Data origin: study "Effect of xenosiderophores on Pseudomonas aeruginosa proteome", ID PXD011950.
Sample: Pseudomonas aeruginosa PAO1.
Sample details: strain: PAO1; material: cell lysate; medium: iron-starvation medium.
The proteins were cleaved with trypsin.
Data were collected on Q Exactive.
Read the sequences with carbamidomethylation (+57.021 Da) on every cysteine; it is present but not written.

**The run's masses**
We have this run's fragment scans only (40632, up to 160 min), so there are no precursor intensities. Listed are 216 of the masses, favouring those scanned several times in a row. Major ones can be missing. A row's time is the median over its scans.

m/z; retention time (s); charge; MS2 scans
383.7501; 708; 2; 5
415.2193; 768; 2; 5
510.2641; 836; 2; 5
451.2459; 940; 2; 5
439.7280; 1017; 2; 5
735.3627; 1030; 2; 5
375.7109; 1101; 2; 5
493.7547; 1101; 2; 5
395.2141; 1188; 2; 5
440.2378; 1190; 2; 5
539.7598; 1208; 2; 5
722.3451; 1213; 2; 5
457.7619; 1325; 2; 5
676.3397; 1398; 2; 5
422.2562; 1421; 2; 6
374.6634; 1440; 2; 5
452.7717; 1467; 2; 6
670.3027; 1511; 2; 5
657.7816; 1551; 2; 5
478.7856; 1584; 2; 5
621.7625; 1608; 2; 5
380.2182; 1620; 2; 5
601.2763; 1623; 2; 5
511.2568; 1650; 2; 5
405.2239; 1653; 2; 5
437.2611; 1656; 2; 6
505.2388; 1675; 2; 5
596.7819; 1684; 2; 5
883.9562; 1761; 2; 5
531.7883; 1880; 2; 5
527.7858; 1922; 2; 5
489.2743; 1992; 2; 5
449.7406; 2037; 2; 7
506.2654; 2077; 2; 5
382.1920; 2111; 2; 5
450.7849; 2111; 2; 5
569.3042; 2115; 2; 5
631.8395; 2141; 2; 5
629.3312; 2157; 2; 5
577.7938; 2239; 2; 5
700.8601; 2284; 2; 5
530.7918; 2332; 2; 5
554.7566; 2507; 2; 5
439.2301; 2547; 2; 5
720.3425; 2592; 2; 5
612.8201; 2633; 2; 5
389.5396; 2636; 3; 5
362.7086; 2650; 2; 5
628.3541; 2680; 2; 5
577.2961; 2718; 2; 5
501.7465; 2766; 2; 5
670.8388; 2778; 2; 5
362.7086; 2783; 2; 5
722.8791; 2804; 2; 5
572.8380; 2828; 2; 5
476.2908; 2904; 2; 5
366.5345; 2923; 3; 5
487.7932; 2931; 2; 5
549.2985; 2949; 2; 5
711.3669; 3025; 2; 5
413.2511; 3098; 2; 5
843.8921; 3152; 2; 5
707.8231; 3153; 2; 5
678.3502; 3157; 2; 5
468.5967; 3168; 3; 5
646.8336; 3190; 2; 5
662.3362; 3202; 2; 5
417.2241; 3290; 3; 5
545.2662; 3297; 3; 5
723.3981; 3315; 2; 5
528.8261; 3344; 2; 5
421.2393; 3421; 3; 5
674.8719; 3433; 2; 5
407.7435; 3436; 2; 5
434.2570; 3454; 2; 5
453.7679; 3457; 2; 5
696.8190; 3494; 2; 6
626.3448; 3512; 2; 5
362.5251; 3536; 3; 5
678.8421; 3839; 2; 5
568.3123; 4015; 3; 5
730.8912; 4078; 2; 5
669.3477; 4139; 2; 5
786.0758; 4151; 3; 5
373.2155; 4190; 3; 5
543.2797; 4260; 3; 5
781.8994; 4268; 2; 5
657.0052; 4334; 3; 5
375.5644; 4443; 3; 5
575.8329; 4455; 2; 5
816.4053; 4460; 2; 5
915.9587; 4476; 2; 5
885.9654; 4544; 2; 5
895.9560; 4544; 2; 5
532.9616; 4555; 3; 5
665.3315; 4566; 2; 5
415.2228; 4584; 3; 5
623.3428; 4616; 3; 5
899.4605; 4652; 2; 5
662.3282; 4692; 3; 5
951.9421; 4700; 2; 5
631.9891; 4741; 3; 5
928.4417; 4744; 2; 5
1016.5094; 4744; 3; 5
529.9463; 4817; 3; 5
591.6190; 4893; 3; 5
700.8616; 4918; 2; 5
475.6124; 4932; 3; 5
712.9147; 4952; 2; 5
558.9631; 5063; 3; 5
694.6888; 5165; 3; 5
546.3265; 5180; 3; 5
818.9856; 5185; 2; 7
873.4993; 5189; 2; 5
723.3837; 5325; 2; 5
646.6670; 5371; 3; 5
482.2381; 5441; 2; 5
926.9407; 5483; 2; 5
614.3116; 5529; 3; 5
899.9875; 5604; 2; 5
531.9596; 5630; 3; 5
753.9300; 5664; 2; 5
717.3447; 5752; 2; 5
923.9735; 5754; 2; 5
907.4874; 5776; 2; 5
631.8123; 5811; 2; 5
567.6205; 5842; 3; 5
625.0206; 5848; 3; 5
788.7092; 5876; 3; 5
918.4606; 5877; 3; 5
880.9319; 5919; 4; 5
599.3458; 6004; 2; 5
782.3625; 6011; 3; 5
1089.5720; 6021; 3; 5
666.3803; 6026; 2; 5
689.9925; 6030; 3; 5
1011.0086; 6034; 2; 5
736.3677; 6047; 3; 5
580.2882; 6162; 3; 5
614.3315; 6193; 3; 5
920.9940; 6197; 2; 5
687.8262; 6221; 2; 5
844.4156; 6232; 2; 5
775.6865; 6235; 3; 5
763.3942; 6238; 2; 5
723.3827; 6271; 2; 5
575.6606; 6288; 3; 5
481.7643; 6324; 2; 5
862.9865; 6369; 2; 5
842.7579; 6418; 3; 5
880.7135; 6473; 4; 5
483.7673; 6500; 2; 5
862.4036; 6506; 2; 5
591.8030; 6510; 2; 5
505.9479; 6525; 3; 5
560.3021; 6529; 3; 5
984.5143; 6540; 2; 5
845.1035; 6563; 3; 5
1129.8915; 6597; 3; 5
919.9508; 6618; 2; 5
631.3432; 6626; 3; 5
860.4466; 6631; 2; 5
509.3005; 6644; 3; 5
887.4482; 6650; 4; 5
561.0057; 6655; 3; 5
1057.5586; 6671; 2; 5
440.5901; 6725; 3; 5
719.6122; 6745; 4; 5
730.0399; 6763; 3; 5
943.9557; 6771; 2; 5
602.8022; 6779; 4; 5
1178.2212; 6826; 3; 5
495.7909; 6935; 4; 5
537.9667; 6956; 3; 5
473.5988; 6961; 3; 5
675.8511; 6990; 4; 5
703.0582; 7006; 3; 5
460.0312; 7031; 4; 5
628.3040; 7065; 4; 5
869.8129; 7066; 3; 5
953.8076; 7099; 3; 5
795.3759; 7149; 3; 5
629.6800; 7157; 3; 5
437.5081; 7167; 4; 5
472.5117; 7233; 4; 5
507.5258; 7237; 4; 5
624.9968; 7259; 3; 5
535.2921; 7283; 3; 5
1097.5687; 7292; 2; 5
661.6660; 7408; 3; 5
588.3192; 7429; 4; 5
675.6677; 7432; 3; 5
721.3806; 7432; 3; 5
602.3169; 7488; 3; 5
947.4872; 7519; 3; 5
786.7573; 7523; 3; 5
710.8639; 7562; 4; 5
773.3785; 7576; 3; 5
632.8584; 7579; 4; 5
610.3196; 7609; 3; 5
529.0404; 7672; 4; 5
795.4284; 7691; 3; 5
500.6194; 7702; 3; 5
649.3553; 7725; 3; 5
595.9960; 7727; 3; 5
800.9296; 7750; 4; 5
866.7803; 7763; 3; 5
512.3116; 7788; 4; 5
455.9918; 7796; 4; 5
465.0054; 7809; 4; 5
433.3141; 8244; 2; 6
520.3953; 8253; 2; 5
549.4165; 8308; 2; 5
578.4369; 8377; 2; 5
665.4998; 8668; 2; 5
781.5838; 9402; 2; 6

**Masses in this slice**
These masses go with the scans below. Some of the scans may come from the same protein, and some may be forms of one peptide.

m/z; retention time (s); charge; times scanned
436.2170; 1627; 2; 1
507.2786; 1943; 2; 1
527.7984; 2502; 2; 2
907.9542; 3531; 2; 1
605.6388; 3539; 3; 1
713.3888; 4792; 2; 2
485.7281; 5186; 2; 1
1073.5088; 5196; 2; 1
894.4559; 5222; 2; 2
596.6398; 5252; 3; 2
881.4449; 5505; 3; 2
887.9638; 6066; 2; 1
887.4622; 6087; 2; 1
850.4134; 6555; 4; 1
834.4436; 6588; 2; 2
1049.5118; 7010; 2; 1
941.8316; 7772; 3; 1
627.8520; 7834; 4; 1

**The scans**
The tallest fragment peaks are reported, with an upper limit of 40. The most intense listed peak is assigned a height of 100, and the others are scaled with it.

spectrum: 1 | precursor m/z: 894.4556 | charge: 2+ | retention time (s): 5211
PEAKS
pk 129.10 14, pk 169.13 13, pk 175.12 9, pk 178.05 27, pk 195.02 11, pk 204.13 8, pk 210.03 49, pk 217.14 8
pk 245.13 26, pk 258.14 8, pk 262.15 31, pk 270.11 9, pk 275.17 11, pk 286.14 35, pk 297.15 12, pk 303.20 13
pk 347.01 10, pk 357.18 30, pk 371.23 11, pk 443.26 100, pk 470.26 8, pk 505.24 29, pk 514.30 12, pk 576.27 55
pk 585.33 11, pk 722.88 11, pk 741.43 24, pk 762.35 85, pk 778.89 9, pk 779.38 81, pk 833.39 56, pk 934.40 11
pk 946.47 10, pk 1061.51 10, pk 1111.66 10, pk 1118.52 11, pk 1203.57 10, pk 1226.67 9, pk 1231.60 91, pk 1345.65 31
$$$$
Likeliest peptide: LMADMDKELGVAAPAQK, 99%
Source protein: DUF2059 domain-containing protein (PA0856, Q9I585)
Peak annotations: 275.17 y2 +QK, 443.26 y4 +PA, 514.30 y5 +A, 585.33 y6 +A, 741.43 y8 +GV, 1226.67 y12, 245.13 b2 +LM, 934.40 b8, 1203.57 b11 +LGV, 1345.65 b13 +AA, 129.10 y1-H2O, 258.14 y2-NH3, 217.14 a2, 297.15 internal PAQ, 371.23 internal KEL

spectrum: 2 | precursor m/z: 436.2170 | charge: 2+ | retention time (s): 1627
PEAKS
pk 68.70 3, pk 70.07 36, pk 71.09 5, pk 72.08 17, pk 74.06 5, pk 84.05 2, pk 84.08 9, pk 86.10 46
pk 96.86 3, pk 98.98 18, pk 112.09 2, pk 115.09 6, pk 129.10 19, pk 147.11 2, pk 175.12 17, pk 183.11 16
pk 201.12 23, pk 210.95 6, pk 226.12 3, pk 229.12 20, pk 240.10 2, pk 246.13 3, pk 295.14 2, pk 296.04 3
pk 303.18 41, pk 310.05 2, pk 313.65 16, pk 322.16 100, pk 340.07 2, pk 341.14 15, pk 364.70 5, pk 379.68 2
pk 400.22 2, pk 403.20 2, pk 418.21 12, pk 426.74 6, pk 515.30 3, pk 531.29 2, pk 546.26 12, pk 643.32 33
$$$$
Likeliest peptide: LDPQDQR, 99%
Source protein: Probable Resistance-Nodulation-Cell Division (RND) efflux membrane fusion protein (PA0156, Q9I6X6)
Peak annotations: 175.12 y1 +R, 303.18 y2 +Q, 418.21 y3 +D, 546.26 y4 +Q, 643.32 y5 +P, 322.16 y5 2+, 379.68 y6 2+ +D, 229.12 b2 +LD, 313.65 y5-NH3 2+, 201.12 a2, 226.12 internal PQ, 341.14 internal DPQ, 70.07 imm(P), 84.05 imm(Q-NH3), 86.10 imm(L/I), 112.09 imm(R-NH3)

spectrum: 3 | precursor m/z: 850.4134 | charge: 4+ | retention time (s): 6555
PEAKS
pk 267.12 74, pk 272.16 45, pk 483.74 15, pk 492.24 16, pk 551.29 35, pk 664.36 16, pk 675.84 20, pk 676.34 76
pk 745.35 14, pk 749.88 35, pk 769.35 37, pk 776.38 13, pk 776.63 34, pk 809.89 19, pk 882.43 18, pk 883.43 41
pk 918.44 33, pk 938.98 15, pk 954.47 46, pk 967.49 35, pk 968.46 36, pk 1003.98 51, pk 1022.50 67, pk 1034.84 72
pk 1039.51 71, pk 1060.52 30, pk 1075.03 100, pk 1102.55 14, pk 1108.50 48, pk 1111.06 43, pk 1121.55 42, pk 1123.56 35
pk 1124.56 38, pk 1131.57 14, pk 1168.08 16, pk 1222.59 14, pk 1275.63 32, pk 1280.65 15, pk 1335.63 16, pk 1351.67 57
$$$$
Likeliest peptide: YMPN(deam)GNAVTNITLATSESWKDKQTGQQQER picked at isotope +2, 30% / YMPNGNAVTNITLATSESWKDKQTGQQQER picked at isotope +3, 25% / YMPNGNAVTN(deam)ITLATSESWKDKQTGQQQER picked at isotope +2, 25% / YMPNGN(deam)AVTNITLATSESWKDKQTGQQQER picked at isotope +2, 5%
A deamidated peptide is hard to tell from a heavier isotope of the unmodified one.
Source protein: Single-stranded DNA-binding protein (ssb, P40947)
Peak annotations (best match): 745.35 y6, 1102.55 y9 +KQT, 809.89 y13 2+, 968.46 y16 2+ +TSE, 1003.98 y17 2+ +A, 1060.52 y18 2+ +L, 1111.06 y19 2+ +T, 883.43 y23 3+, 1034.84 y28 3+, 776.38 y28 4+, 1351.67 y24-NH3 2+, 267.12 a2, 272.16 internal AVT, 776.63 y28 4+ M+1

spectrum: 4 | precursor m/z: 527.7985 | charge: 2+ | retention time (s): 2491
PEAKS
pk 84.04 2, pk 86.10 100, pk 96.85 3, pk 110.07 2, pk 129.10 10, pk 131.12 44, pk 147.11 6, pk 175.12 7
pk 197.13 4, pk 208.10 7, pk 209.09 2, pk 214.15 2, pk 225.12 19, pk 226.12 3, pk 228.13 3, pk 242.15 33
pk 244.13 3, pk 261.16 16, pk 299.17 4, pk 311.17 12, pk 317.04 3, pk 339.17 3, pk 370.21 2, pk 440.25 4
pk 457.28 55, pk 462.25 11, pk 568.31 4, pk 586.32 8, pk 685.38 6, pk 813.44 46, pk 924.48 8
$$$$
Likeliest peptide: LQGAVEPVNK, 99%
Source protein: DUF2059 domain-containing protein (PA0856, Q9I585)
Peak annotations: 147.11 y1 +K, 261.16 y2 +N, 457.28 y4 +PV, 586.32 y5 +E, 685.38 y6 +V, 813.44 y8 +GA, 242.15 b2 +LQ, 299.17 b3 +G, 370.21 b4 +A, 129.10 y1-H2O, 244.13 y2-NH3, 440.25 y4-NH3, 568.31 y5-H2O, 924.48 y9-NH3, 462.25 y9-H2O 2+, 225.12 b2-NH3, 214.15 a2, 197.13 internal PV, 228.13 internal GAV, 311.17 internal PVN, 84.04 imm(E-H2O), 86.10 imm(L/I)

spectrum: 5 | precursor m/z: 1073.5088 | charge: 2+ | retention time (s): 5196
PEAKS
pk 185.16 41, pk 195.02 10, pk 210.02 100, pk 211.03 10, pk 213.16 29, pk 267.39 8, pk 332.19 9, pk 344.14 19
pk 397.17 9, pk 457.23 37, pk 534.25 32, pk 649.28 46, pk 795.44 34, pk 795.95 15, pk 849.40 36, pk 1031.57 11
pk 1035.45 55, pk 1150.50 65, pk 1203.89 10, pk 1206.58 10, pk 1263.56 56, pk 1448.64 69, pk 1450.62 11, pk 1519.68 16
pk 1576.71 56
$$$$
Likeliest peptide: IVEDLGAGQLDGETVDSDQGK, 99%
Source protein: Lipoprotein (PA3698, Q9HXU2)
Peak annotations: 332.19 y3 +QGK, 534.25 y5 +SD, 649.28 y6 +D, 849.40 y8 +TV, 1035.45 y10 +GE, 1150.50 y11 +D, 1263.56 y12 +L, 1448.64 y14 +GQ, 1519.68 y15 +A, 1576.71 y16 +G, 213.16 b2 +IV, 457.23 b4 +ED, 185.16 a2, 344.14 internal VED

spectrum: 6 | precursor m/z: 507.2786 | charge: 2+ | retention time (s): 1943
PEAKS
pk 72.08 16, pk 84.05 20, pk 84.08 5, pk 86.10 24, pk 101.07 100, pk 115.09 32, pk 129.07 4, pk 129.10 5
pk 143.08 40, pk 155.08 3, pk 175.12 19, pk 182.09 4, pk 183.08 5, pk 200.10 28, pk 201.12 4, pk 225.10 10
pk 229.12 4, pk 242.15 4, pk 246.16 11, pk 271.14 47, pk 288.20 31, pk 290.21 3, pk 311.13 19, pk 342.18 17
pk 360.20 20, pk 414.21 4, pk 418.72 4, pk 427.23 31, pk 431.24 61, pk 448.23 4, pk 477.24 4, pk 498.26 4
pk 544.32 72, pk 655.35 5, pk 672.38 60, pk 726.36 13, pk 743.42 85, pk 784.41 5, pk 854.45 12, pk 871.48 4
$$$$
Likeliest peptide: AAQAQLANAR, 99%
Source protein: Probable Resistance-Nodulation-Cell Division (RND) efflux membrane fusion protein (PA0156, Q9I6X6)
Peak annotations: 175.12 y1 +R, 246.16 y2 +A, 360.20 y3 +N, 431.24 y4 +A, 544.32 y5 +L, 672.38 y6 +Q, 743.42 y7 +A, 871.48 y8 +Q, 143.08 b2 +AA, 271.14 b3 +Q, 342.18 b4 +A, 414.21 y4-NH3, 655.35 y6-NH3, 854.45 y8-NH3, 115.09 a2, 200.10 internal AQ, 242.15 internal QL, 84.05 imm(Q-NH3), 86.10 imm(L/I), 101.07 imm(Q)

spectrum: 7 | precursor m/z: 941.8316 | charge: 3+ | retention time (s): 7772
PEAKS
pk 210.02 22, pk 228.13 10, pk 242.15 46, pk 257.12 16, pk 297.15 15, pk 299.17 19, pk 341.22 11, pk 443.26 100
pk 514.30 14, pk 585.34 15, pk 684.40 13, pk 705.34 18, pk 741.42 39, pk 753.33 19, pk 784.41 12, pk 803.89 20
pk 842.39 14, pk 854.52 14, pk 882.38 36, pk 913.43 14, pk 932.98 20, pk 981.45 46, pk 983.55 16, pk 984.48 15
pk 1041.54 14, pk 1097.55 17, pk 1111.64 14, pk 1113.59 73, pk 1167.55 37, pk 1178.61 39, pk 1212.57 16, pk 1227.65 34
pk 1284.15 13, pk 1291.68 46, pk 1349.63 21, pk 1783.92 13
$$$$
Against scan 1, the neutral mass is about 1035.58 Da heavier. Shared peaks include scan 1's y4, y5, y6 and y8.
Likeliest peptide: LQGAVEPVNKLMADMDKELGVAAPAQK, 90%
Source protein: DUF2059 domain-containing protein (PA0856, Q9I585)
Peak annotations: 443.26 y4, 514.30 y5 +A, 585.34 y6 +A, 684.40 y7 +V, 741.42 y8 +G, 854.52 y9 +L, 983.55 y10 +E, 1111.64 y11 +K, 1113.59 y21 2+, 1227.65 y23 2+ +VE, 1291.68 y25 2+ +GA, 242.15 b2 +LQ, 299.17 b3 +G, 228.13 internal GAV, 257.12 internal QGA, 297.15 internal PAQ, 341.22 internal LGVA

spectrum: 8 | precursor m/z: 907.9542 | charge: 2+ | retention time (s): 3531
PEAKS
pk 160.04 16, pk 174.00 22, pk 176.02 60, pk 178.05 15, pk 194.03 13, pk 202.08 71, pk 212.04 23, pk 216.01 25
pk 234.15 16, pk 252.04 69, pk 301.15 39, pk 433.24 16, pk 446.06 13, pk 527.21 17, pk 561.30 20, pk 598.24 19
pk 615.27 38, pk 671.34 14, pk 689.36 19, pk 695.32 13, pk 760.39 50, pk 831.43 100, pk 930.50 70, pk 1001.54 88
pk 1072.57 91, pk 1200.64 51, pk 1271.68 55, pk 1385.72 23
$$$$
Likeliest peptide: SNVENAQAAVAAQQAQSK, 99%
Source protein: Probable Resistance-Nodulation-Cell Division (RND) efflux membrane fusion protein (PA0156, Q9I6X6)
Peak annotations: 234.15 y2 +SK, 433.24 y4 +AQ, 561.30 y5 +Q, 689.36 y6 +Q, 760.39 y7 +A, 831.43 y8 +A, 930.50 y9 +V, 1001.54 y10 +A, 1072.57 y11 +A, 1200.64 y12 +Q, 1271.68 y13 +A, 1385.72 y14 +N, 202.08 b2 +SN, 301.15 b3 +V, 615.27 b6 +ENA, 671.34 y6-H2O, 527.21 b5-NH3, 598.24 b6-NH3

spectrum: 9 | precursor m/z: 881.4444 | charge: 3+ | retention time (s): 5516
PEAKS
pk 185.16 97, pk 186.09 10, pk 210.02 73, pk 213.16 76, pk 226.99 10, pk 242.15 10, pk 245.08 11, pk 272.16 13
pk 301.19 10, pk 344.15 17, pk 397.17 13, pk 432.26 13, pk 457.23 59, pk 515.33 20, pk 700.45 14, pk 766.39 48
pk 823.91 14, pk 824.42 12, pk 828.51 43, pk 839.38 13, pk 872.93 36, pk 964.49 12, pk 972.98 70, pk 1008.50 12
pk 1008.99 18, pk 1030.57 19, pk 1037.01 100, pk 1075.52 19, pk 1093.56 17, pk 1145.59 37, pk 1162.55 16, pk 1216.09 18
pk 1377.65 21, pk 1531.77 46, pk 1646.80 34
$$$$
Against scan 5, this peptide measures about 496.31 Da heavier. The peaks in common include scan 5's b2 and b4. Moved by the same mass: scan 5's y3 to 828.51 (y8 here), y5 to 1030.57 (y10 here), y6 to 1145.59 (y11 here), y10 to 1531.77 (y15 here), y11 to 1646.80 (y16 here).
Likeliest peptide: IVEDLGAGQLDGETVDSDQGKGALVR, 90%
Source protein: Lipoprotein (PA3698, Q9HXU2)
Peak annotations: 515.33 y5, 700.45 y7 +GK, 828.51 y8 +Q, 1030.57 y10 +SD, 1145.59 y11 +D, 1531.77 y15, 766.39 y15 2+, 1646.80 y16 +D, 823.91 y16 2+, 972.98 y19 2+ +GQL, 1008.50 y20 2+ +A, 1037.01 y21 2+ +G, 1093.56 y22 2+ +L, 213.16 b2 +IV, 457.23 b4 +ED, 185.16 a2, 186.09 internal GQ, 242.15 internal QL, 245.08 internal ED, 344.15 internal VED

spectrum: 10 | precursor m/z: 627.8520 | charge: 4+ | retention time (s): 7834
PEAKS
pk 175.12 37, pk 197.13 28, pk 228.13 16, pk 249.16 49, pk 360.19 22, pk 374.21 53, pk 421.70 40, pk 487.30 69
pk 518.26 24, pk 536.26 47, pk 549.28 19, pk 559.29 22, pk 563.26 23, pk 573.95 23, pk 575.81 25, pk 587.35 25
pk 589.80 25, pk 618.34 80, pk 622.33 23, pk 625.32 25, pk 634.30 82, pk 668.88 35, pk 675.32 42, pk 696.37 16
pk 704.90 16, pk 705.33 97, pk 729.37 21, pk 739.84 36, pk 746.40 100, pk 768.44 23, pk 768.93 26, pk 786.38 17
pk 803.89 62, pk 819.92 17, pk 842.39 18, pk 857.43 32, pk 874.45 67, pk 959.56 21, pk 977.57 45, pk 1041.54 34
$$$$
Likeliest peptide: LVHADKLTVPVYAQVQQMLAQR, 90%
Source protein: DUF2059 domain-containing protein (PA0856, Q9I585)
Peak annotations: 175.12 y1 +R, 374.21 y3 +AQ, 487.30 y4 +L, 618.34 y5 +M, 746.40 y6 +Q, 874.45 y7 +Q, 977.57 b9, 587.35 b11 2+ +PV, 668.88 b12 2+ +Y, 768.44 b14 2+ +AQ, 729.37 y6-NH3, 857.43 y7-NH3, 959.56 b9-H2O, 197.13 internal VP, 228.13 internal QV, 360.19 internal PVY, 559.29 internal PVYAQ
Probable co-eluting peptide: YLKEHDLAAHAAAMGER, 3+, precursor 628.31. Ions: 563.26 y5, 634.30 y6, 705.33 y7, 786.38 b6, 842.39 y8, 1041.54 b9

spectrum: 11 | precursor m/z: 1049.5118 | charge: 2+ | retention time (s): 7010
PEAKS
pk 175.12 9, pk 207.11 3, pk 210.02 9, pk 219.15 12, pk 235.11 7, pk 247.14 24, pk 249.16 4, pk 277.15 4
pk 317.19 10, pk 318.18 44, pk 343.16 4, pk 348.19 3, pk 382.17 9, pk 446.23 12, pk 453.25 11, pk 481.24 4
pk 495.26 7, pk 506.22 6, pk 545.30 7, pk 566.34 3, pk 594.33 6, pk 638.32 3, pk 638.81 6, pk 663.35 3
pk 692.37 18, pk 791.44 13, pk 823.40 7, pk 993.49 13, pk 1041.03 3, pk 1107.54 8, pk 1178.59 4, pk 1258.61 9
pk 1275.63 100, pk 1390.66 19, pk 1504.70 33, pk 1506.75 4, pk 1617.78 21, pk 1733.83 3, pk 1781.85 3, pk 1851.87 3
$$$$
Likeliest peptide: VFAYLNDPANSDVFVEAAR, 99%
Source protein: Lipoprotein (PA3698, Q9HXU2)
Peak annotations: 175.12 y1 +R, 317.19 y3 +AA, 446.23 y4 +E, 545.30 y5 +V, 692.37 y6 +F, 791.44 y7 +V, 993.49 y9 +SD, 1107.54 y10 +N, 1178.59 y11 +A, 1275.63 y12 +P, 638.32 y12 2+, 1390.66 y13 +D, 1504.70 y14 +N, 1617.78 y15 +L, 1851.87 y17 +AY, 247.14 b2 +VF, 318.18 b3 +A, 481.24 b4 +Y, 594.33 b5 +L, 823.40 b7 +ND, 1781.85 b16, 1258.61 y12-NH3, 219.15 a2, 453.25 a4, 207.11 internal AY-CO, 235.11 internal AY, 249.16 internal YL-CO, 277.15 internal YL, 343.16 internal LND, 348.19 internal AYL, 382.17 internal FAY, 495.26 internal FAYL, 506.22 internal YLND

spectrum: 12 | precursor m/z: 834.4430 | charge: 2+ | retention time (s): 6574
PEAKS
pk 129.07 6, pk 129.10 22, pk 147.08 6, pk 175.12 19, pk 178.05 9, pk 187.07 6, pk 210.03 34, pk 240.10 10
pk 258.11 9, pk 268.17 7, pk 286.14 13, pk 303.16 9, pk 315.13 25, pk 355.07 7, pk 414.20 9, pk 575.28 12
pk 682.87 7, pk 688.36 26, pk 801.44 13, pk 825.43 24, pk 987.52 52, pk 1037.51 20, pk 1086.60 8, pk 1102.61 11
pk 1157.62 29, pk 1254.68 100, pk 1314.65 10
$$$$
Likeliest peptide: VGEQPAVWLLDQQGK, 99%
Source protein: Probable Resistance-Nodulation-Cell Division (RND) efflux membrane fusion protein (PA0156, Q9I6X6)
Peak annotations: 575.28 y5, 688.36 y6 +L, 801.44 y7 +L, 987.52 y8 +W, 1086.60 y9 +V, 1157.62 y10 +A, 1254.68 y11 +P, 286.14 b3 +VGE, 414.20 b4 +Q, 682.87 y12-H2O 2+, 129.10 a2, 825.43 precursor-H2O 2+, 187.07 internal GE, 240.10 internal EQ-H2O, 258.11 internal EQ, 268.17 internal PAV, 315.13 internal GEQ

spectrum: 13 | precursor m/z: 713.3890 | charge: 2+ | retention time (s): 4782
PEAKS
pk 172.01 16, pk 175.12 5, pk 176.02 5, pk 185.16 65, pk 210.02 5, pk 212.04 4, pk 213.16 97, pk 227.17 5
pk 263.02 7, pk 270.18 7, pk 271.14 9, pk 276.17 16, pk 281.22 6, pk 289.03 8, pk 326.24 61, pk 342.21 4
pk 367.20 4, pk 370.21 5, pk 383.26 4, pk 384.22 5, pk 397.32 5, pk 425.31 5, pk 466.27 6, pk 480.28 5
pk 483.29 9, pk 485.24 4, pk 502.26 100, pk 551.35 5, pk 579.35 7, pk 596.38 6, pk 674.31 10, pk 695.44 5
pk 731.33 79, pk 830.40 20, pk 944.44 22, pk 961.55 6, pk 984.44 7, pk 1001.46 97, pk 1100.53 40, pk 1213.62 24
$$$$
Likeliest peptide: VILVGNVGGDPETR, 99%
Source protein: Single-stranded DNA-binding protein (ssb, P40947)
Peak annotations: 175.12 y1 +R, 276.17 y2 +T, 502.26 y4 +PE, 674.31 y6 +GD, 731.33 y7 +G, 830.40 y8 +V, 944.44 y9 +N, 1001.46 y10 +G, 1100.53 y11 +V, 1213.62 y12 +L, 213.16 b2 +VI, 326.24 b3 +L, 425.31 b4 +V, 596.38 b6 +GN, 695.44 b7 +V, 485.24 y4-NH3, 984.44 y10-NH3, 579.35 b6-NH3, 185.16 a2, 397.32 a4, 227.17 internal IL, 270.18 internal LVG, 271.14 internal VGN, 370.21 internal VGNV, 383.26 internal ILVG, 384.22 internal LVGN

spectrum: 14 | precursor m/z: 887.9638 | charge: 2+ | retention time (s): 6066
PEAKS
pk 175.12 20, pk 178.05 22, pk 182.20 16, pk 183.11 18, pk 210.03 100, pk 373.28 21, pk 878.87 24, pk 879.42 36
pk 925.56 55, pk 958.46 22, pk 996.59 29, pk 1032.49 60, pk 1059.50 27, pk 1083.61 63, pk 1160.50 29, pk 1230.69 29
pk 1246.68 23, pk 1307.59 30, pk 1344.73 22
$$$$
Likeliest peptide: GGDSLNFSAGGPGNAVLIK picked at isotope +1, 90%
Source protein: Putative 3-methyladenine DNA glycosylase (PA4010, Q9HX17) (or a close relative)
Peak annotations: 373.28 y3 +LIK, 925.56 y10, 996.59 y11 +A, 1083.61 y12 +S, 1230.69 y13 +F, 1344.73 y14 +N

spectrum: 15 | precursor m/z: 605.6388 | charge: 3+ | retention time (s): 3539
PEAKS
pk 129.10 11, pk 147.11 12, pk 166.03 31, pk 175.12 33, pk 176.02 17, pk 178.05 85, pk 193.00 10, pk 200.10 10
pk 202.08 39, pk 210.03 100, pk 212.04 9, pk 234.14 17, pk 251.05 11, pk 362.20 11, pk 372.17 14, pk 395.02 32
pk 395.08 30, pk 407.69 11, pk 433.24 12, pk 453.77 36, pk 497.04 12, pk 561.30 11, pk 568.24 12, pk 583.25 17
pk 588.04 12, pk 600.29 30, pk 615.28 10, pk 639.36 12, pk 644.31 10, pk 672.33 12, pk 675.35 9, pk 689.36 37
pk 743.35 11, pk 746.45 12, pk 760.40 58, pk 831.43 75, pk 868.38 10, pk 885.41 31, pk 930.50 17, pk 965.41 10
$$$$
The same neutral mass as scan 8, in a different charge state and at about the same time. The peaks in common include scan 8's b6, y2, y4, y5, y6, y7, y8 and y9.
Likeliest peptide: SNVENAQAAVAAQQAQSK, 99%
Source protein: Probable Resistance-Nodulation-Cell Division (RND) efflux membrane fusion protein (PA0156, Q9I6X6)
Peak annotations: 147.11 y1 +K, 234.14 y2 +S, 362.20 y3 +Q, 433.24 y4 +A, 561.30 y5 +Q, 689.36 y6 +Q, 760.40 y7 +A, 831.43 y8 +A, 930.50 y9 +V, 202.08 b2 +SN, 615.28 b6, 885.41 b9 +QAA, 129.10 y1-H2O, 672.33 y6-NH3, 868.38 b9-NH3

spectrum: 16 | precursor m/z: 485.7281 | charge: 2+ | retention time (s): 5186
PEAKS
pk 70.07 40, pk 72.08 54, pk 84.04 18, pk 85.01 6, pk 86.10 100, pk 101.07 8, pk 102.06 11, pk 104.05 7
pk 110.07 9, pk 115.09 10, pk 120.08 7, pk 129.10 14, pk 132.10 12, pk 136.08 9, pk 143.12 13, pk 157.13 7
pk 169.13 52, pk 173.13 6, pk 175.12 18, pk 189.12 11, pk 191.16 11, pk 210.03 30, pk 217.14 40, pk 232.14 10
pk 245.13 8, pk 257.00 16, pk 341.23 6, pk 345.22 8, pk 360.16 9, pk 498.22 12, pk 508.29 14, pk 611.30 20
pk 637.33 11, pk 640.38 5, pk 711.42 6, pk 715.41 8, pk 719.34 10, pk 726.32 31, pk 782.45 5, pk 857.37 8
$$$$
Likeliest peptide: unknown

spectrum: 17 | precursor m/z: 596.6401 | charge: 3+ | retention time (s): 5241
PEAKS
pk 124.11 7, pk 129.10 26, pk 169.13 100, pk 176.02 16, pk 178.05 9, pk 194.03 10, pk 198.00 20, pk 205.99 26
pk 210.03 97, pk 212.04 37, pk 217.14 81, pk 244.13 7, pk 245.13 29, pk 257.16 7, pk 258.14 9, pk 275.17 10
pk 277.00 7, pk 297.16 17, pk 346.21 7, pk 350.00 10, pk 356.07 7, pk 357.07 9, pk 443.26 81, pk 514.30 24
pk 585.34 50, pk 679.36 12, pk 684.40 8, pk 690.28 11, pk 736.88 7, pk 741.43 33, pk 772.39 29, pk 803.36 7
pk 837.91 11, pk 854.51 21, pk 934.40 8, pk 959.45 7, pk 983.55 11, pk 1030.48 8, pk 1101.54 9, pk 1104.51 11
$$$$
Same neutral mass as scan 1, in a different charge state. Shared peaks include that scan's b2, b8, y2, y4, y5, y6 and y8.
Likeliest peptide: LMADMDKELGVAAPAQK, 99%
Source protein: DUF2059 domain-containing protein (PA0856, Q9I585)
Peak annotations: 275.17 y2 +QK, 346.21 y3 +A, 443.26 y4 +P, 514.30 y5 +A, 585.34 y6 +A, 684.40 y7 +V, 741.43 y8 +G, 854.51 y9 +L, 983.55 y10 +E, 679.36 y13 2+ +MDK, 736.88 y14 2+ +D, 772.39 y15 2+ +A, 837.91 y16 2+ +M, 245.13 b2 +LM, 934.40 b8, 1104.51 b10 +LG, 129.10 y1-H2O, 257.16 y2-H2O, 258.14 y2-NH3, 217.14 a2, 244.13 internal DK, 297.16 internal PAQ

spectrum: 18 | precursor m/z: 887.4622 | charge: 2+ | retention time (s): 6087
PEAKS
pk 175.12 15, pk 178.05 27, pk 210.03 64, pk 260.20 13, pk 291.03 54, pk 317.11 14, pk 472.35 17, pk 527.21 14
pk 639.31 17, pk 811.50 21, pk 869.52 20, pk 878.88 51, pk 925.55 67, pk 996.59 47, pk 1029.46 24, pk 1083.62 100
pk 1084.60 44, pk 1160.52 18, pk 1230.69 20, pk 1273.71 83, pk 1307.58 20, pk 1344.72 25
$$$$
Likeliest peptide: GGDSLNFSAGGPGNAVLIK, 99%
Source protein: Putative 3-methyladenine DNA glycosylase (PA4010, Q9HX17) (or a close relative)
Peak annotations: 260.20 y2 +IK, 472.35 y4 +VL, 811.50 y8, 925.55 y10 +GG, 996.59 y11 +A, 1083.62 y12 +S, 1230.69 y13 +F, 1344.72 y14 +N, 317.11 b4, 527.21 b6-NH3

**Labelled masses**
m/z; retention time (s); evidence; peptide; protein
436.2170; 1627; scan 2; LDPQDQR; Probable Resistance-Nodulation-Cell Division (RND) efflux membrane fusion protein (Q9I6X6)
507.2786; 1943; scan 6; AAQAQLANAR; Probable Resistance-Nodulation-Cell Division (RND) efflux membrane fusion protein (Q9I6X6)
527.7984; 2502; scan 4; LQGAVEPVNK; DUF2059 domain-containing protein (Q9I585)
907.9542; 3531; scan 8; SNVENAQAAVAAQQAQSK; Probable Resistance-Nodulation-Cell Division (RND) efflux membrane fusion protein (Q9I6X6)
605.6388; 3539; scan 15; SNVENAQAAVAAQQAQSK; Probable Resistance-Nodulation-Cell Division (RND) efflux membrane fusion protein (Q9I6X6)
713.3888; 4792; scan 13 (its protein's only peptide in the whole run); VILVGNVGGDPETR; ssb (rests on one peptide)
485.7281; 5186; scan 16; unassigned; -
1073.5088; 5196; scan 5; IVEDLGAGQLDGETVDSDQGK; Lipoprotein (Q9HXU2)
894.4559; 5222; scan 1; LMADMDKELGVAAPAQK; DUF2059 domain-containing protein (Q9I585)
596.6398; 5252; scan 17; LMADMDKELGVAAPAQK; DUF2059 domain-containing protein (Q9I585)
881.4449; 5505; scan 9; IVEDLGAGQLDGETVDSDQGKGALVR; Lipoprotein (Q9HXU2)
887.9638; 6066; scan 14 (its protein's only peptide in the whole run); GGDSLNFSAGGPGNAVLIK picked at isotope +1; PA4010 (or a close relative) (rests on one peptide)
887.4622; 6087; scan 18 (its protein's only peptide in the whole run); GGDSLNFSAGGPGNAVLIK; PA4010 (or a close relative) (rests on one peptide)
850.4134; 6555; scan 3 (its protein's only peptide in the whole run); YMPN(deam)GNAVTNITLATSESWKDKQTGQQQER picked at isotope +2 (uncertain); ssb (rests on one peptide)
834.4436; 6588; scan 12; VGEQPAVWLLDQQGK; Probable Resistance-Nodulation-Cell Division (RND) efflux membrane fusion protein (Q9I6X6)
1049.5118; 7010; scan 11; VFAYLNDPANSDVFVEAAR; Lipoprotein (Q9HXU2)
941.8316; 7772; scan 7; LQGAVEPVNKLMADMDKELGVAAPAQK; DUF2059 domain-containing protein (Q9I585)
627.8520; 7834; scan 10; LVHADKLTVPVYAQVQQMLAQR; DUF2059 domain-containing protein (Q9I585)

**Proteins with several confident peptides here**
- Scans 1, 4, 7, 10 and 17: 4 peptides of DUF2059 domain-containing protein (PA0856, Q9I585). These scans cover residues 48-69 and 154-180 of its 182 residues.
- Scans 2, 6, 8, 12 and 15: 4 peptides of Probable Resistance-Nodulation-Cell Division (RND) efflux membrane fusion protein (PA0156, Q9I6X6). These scans cover residues 99-123, 162-171 and 304-318 of its 383 residues.
- Scans 3 and 13: 2 peptides of Single-stranded DNA-binding protein (ssb, P40947). These scans cover residues 8-51 of its 165 residues.
- Scans 5, 9 and 11: 3 peptides of Lipoprotein (PA3698, Q9HXU2). These scans cover residues 128-153 and 159-177 of its 183 residues.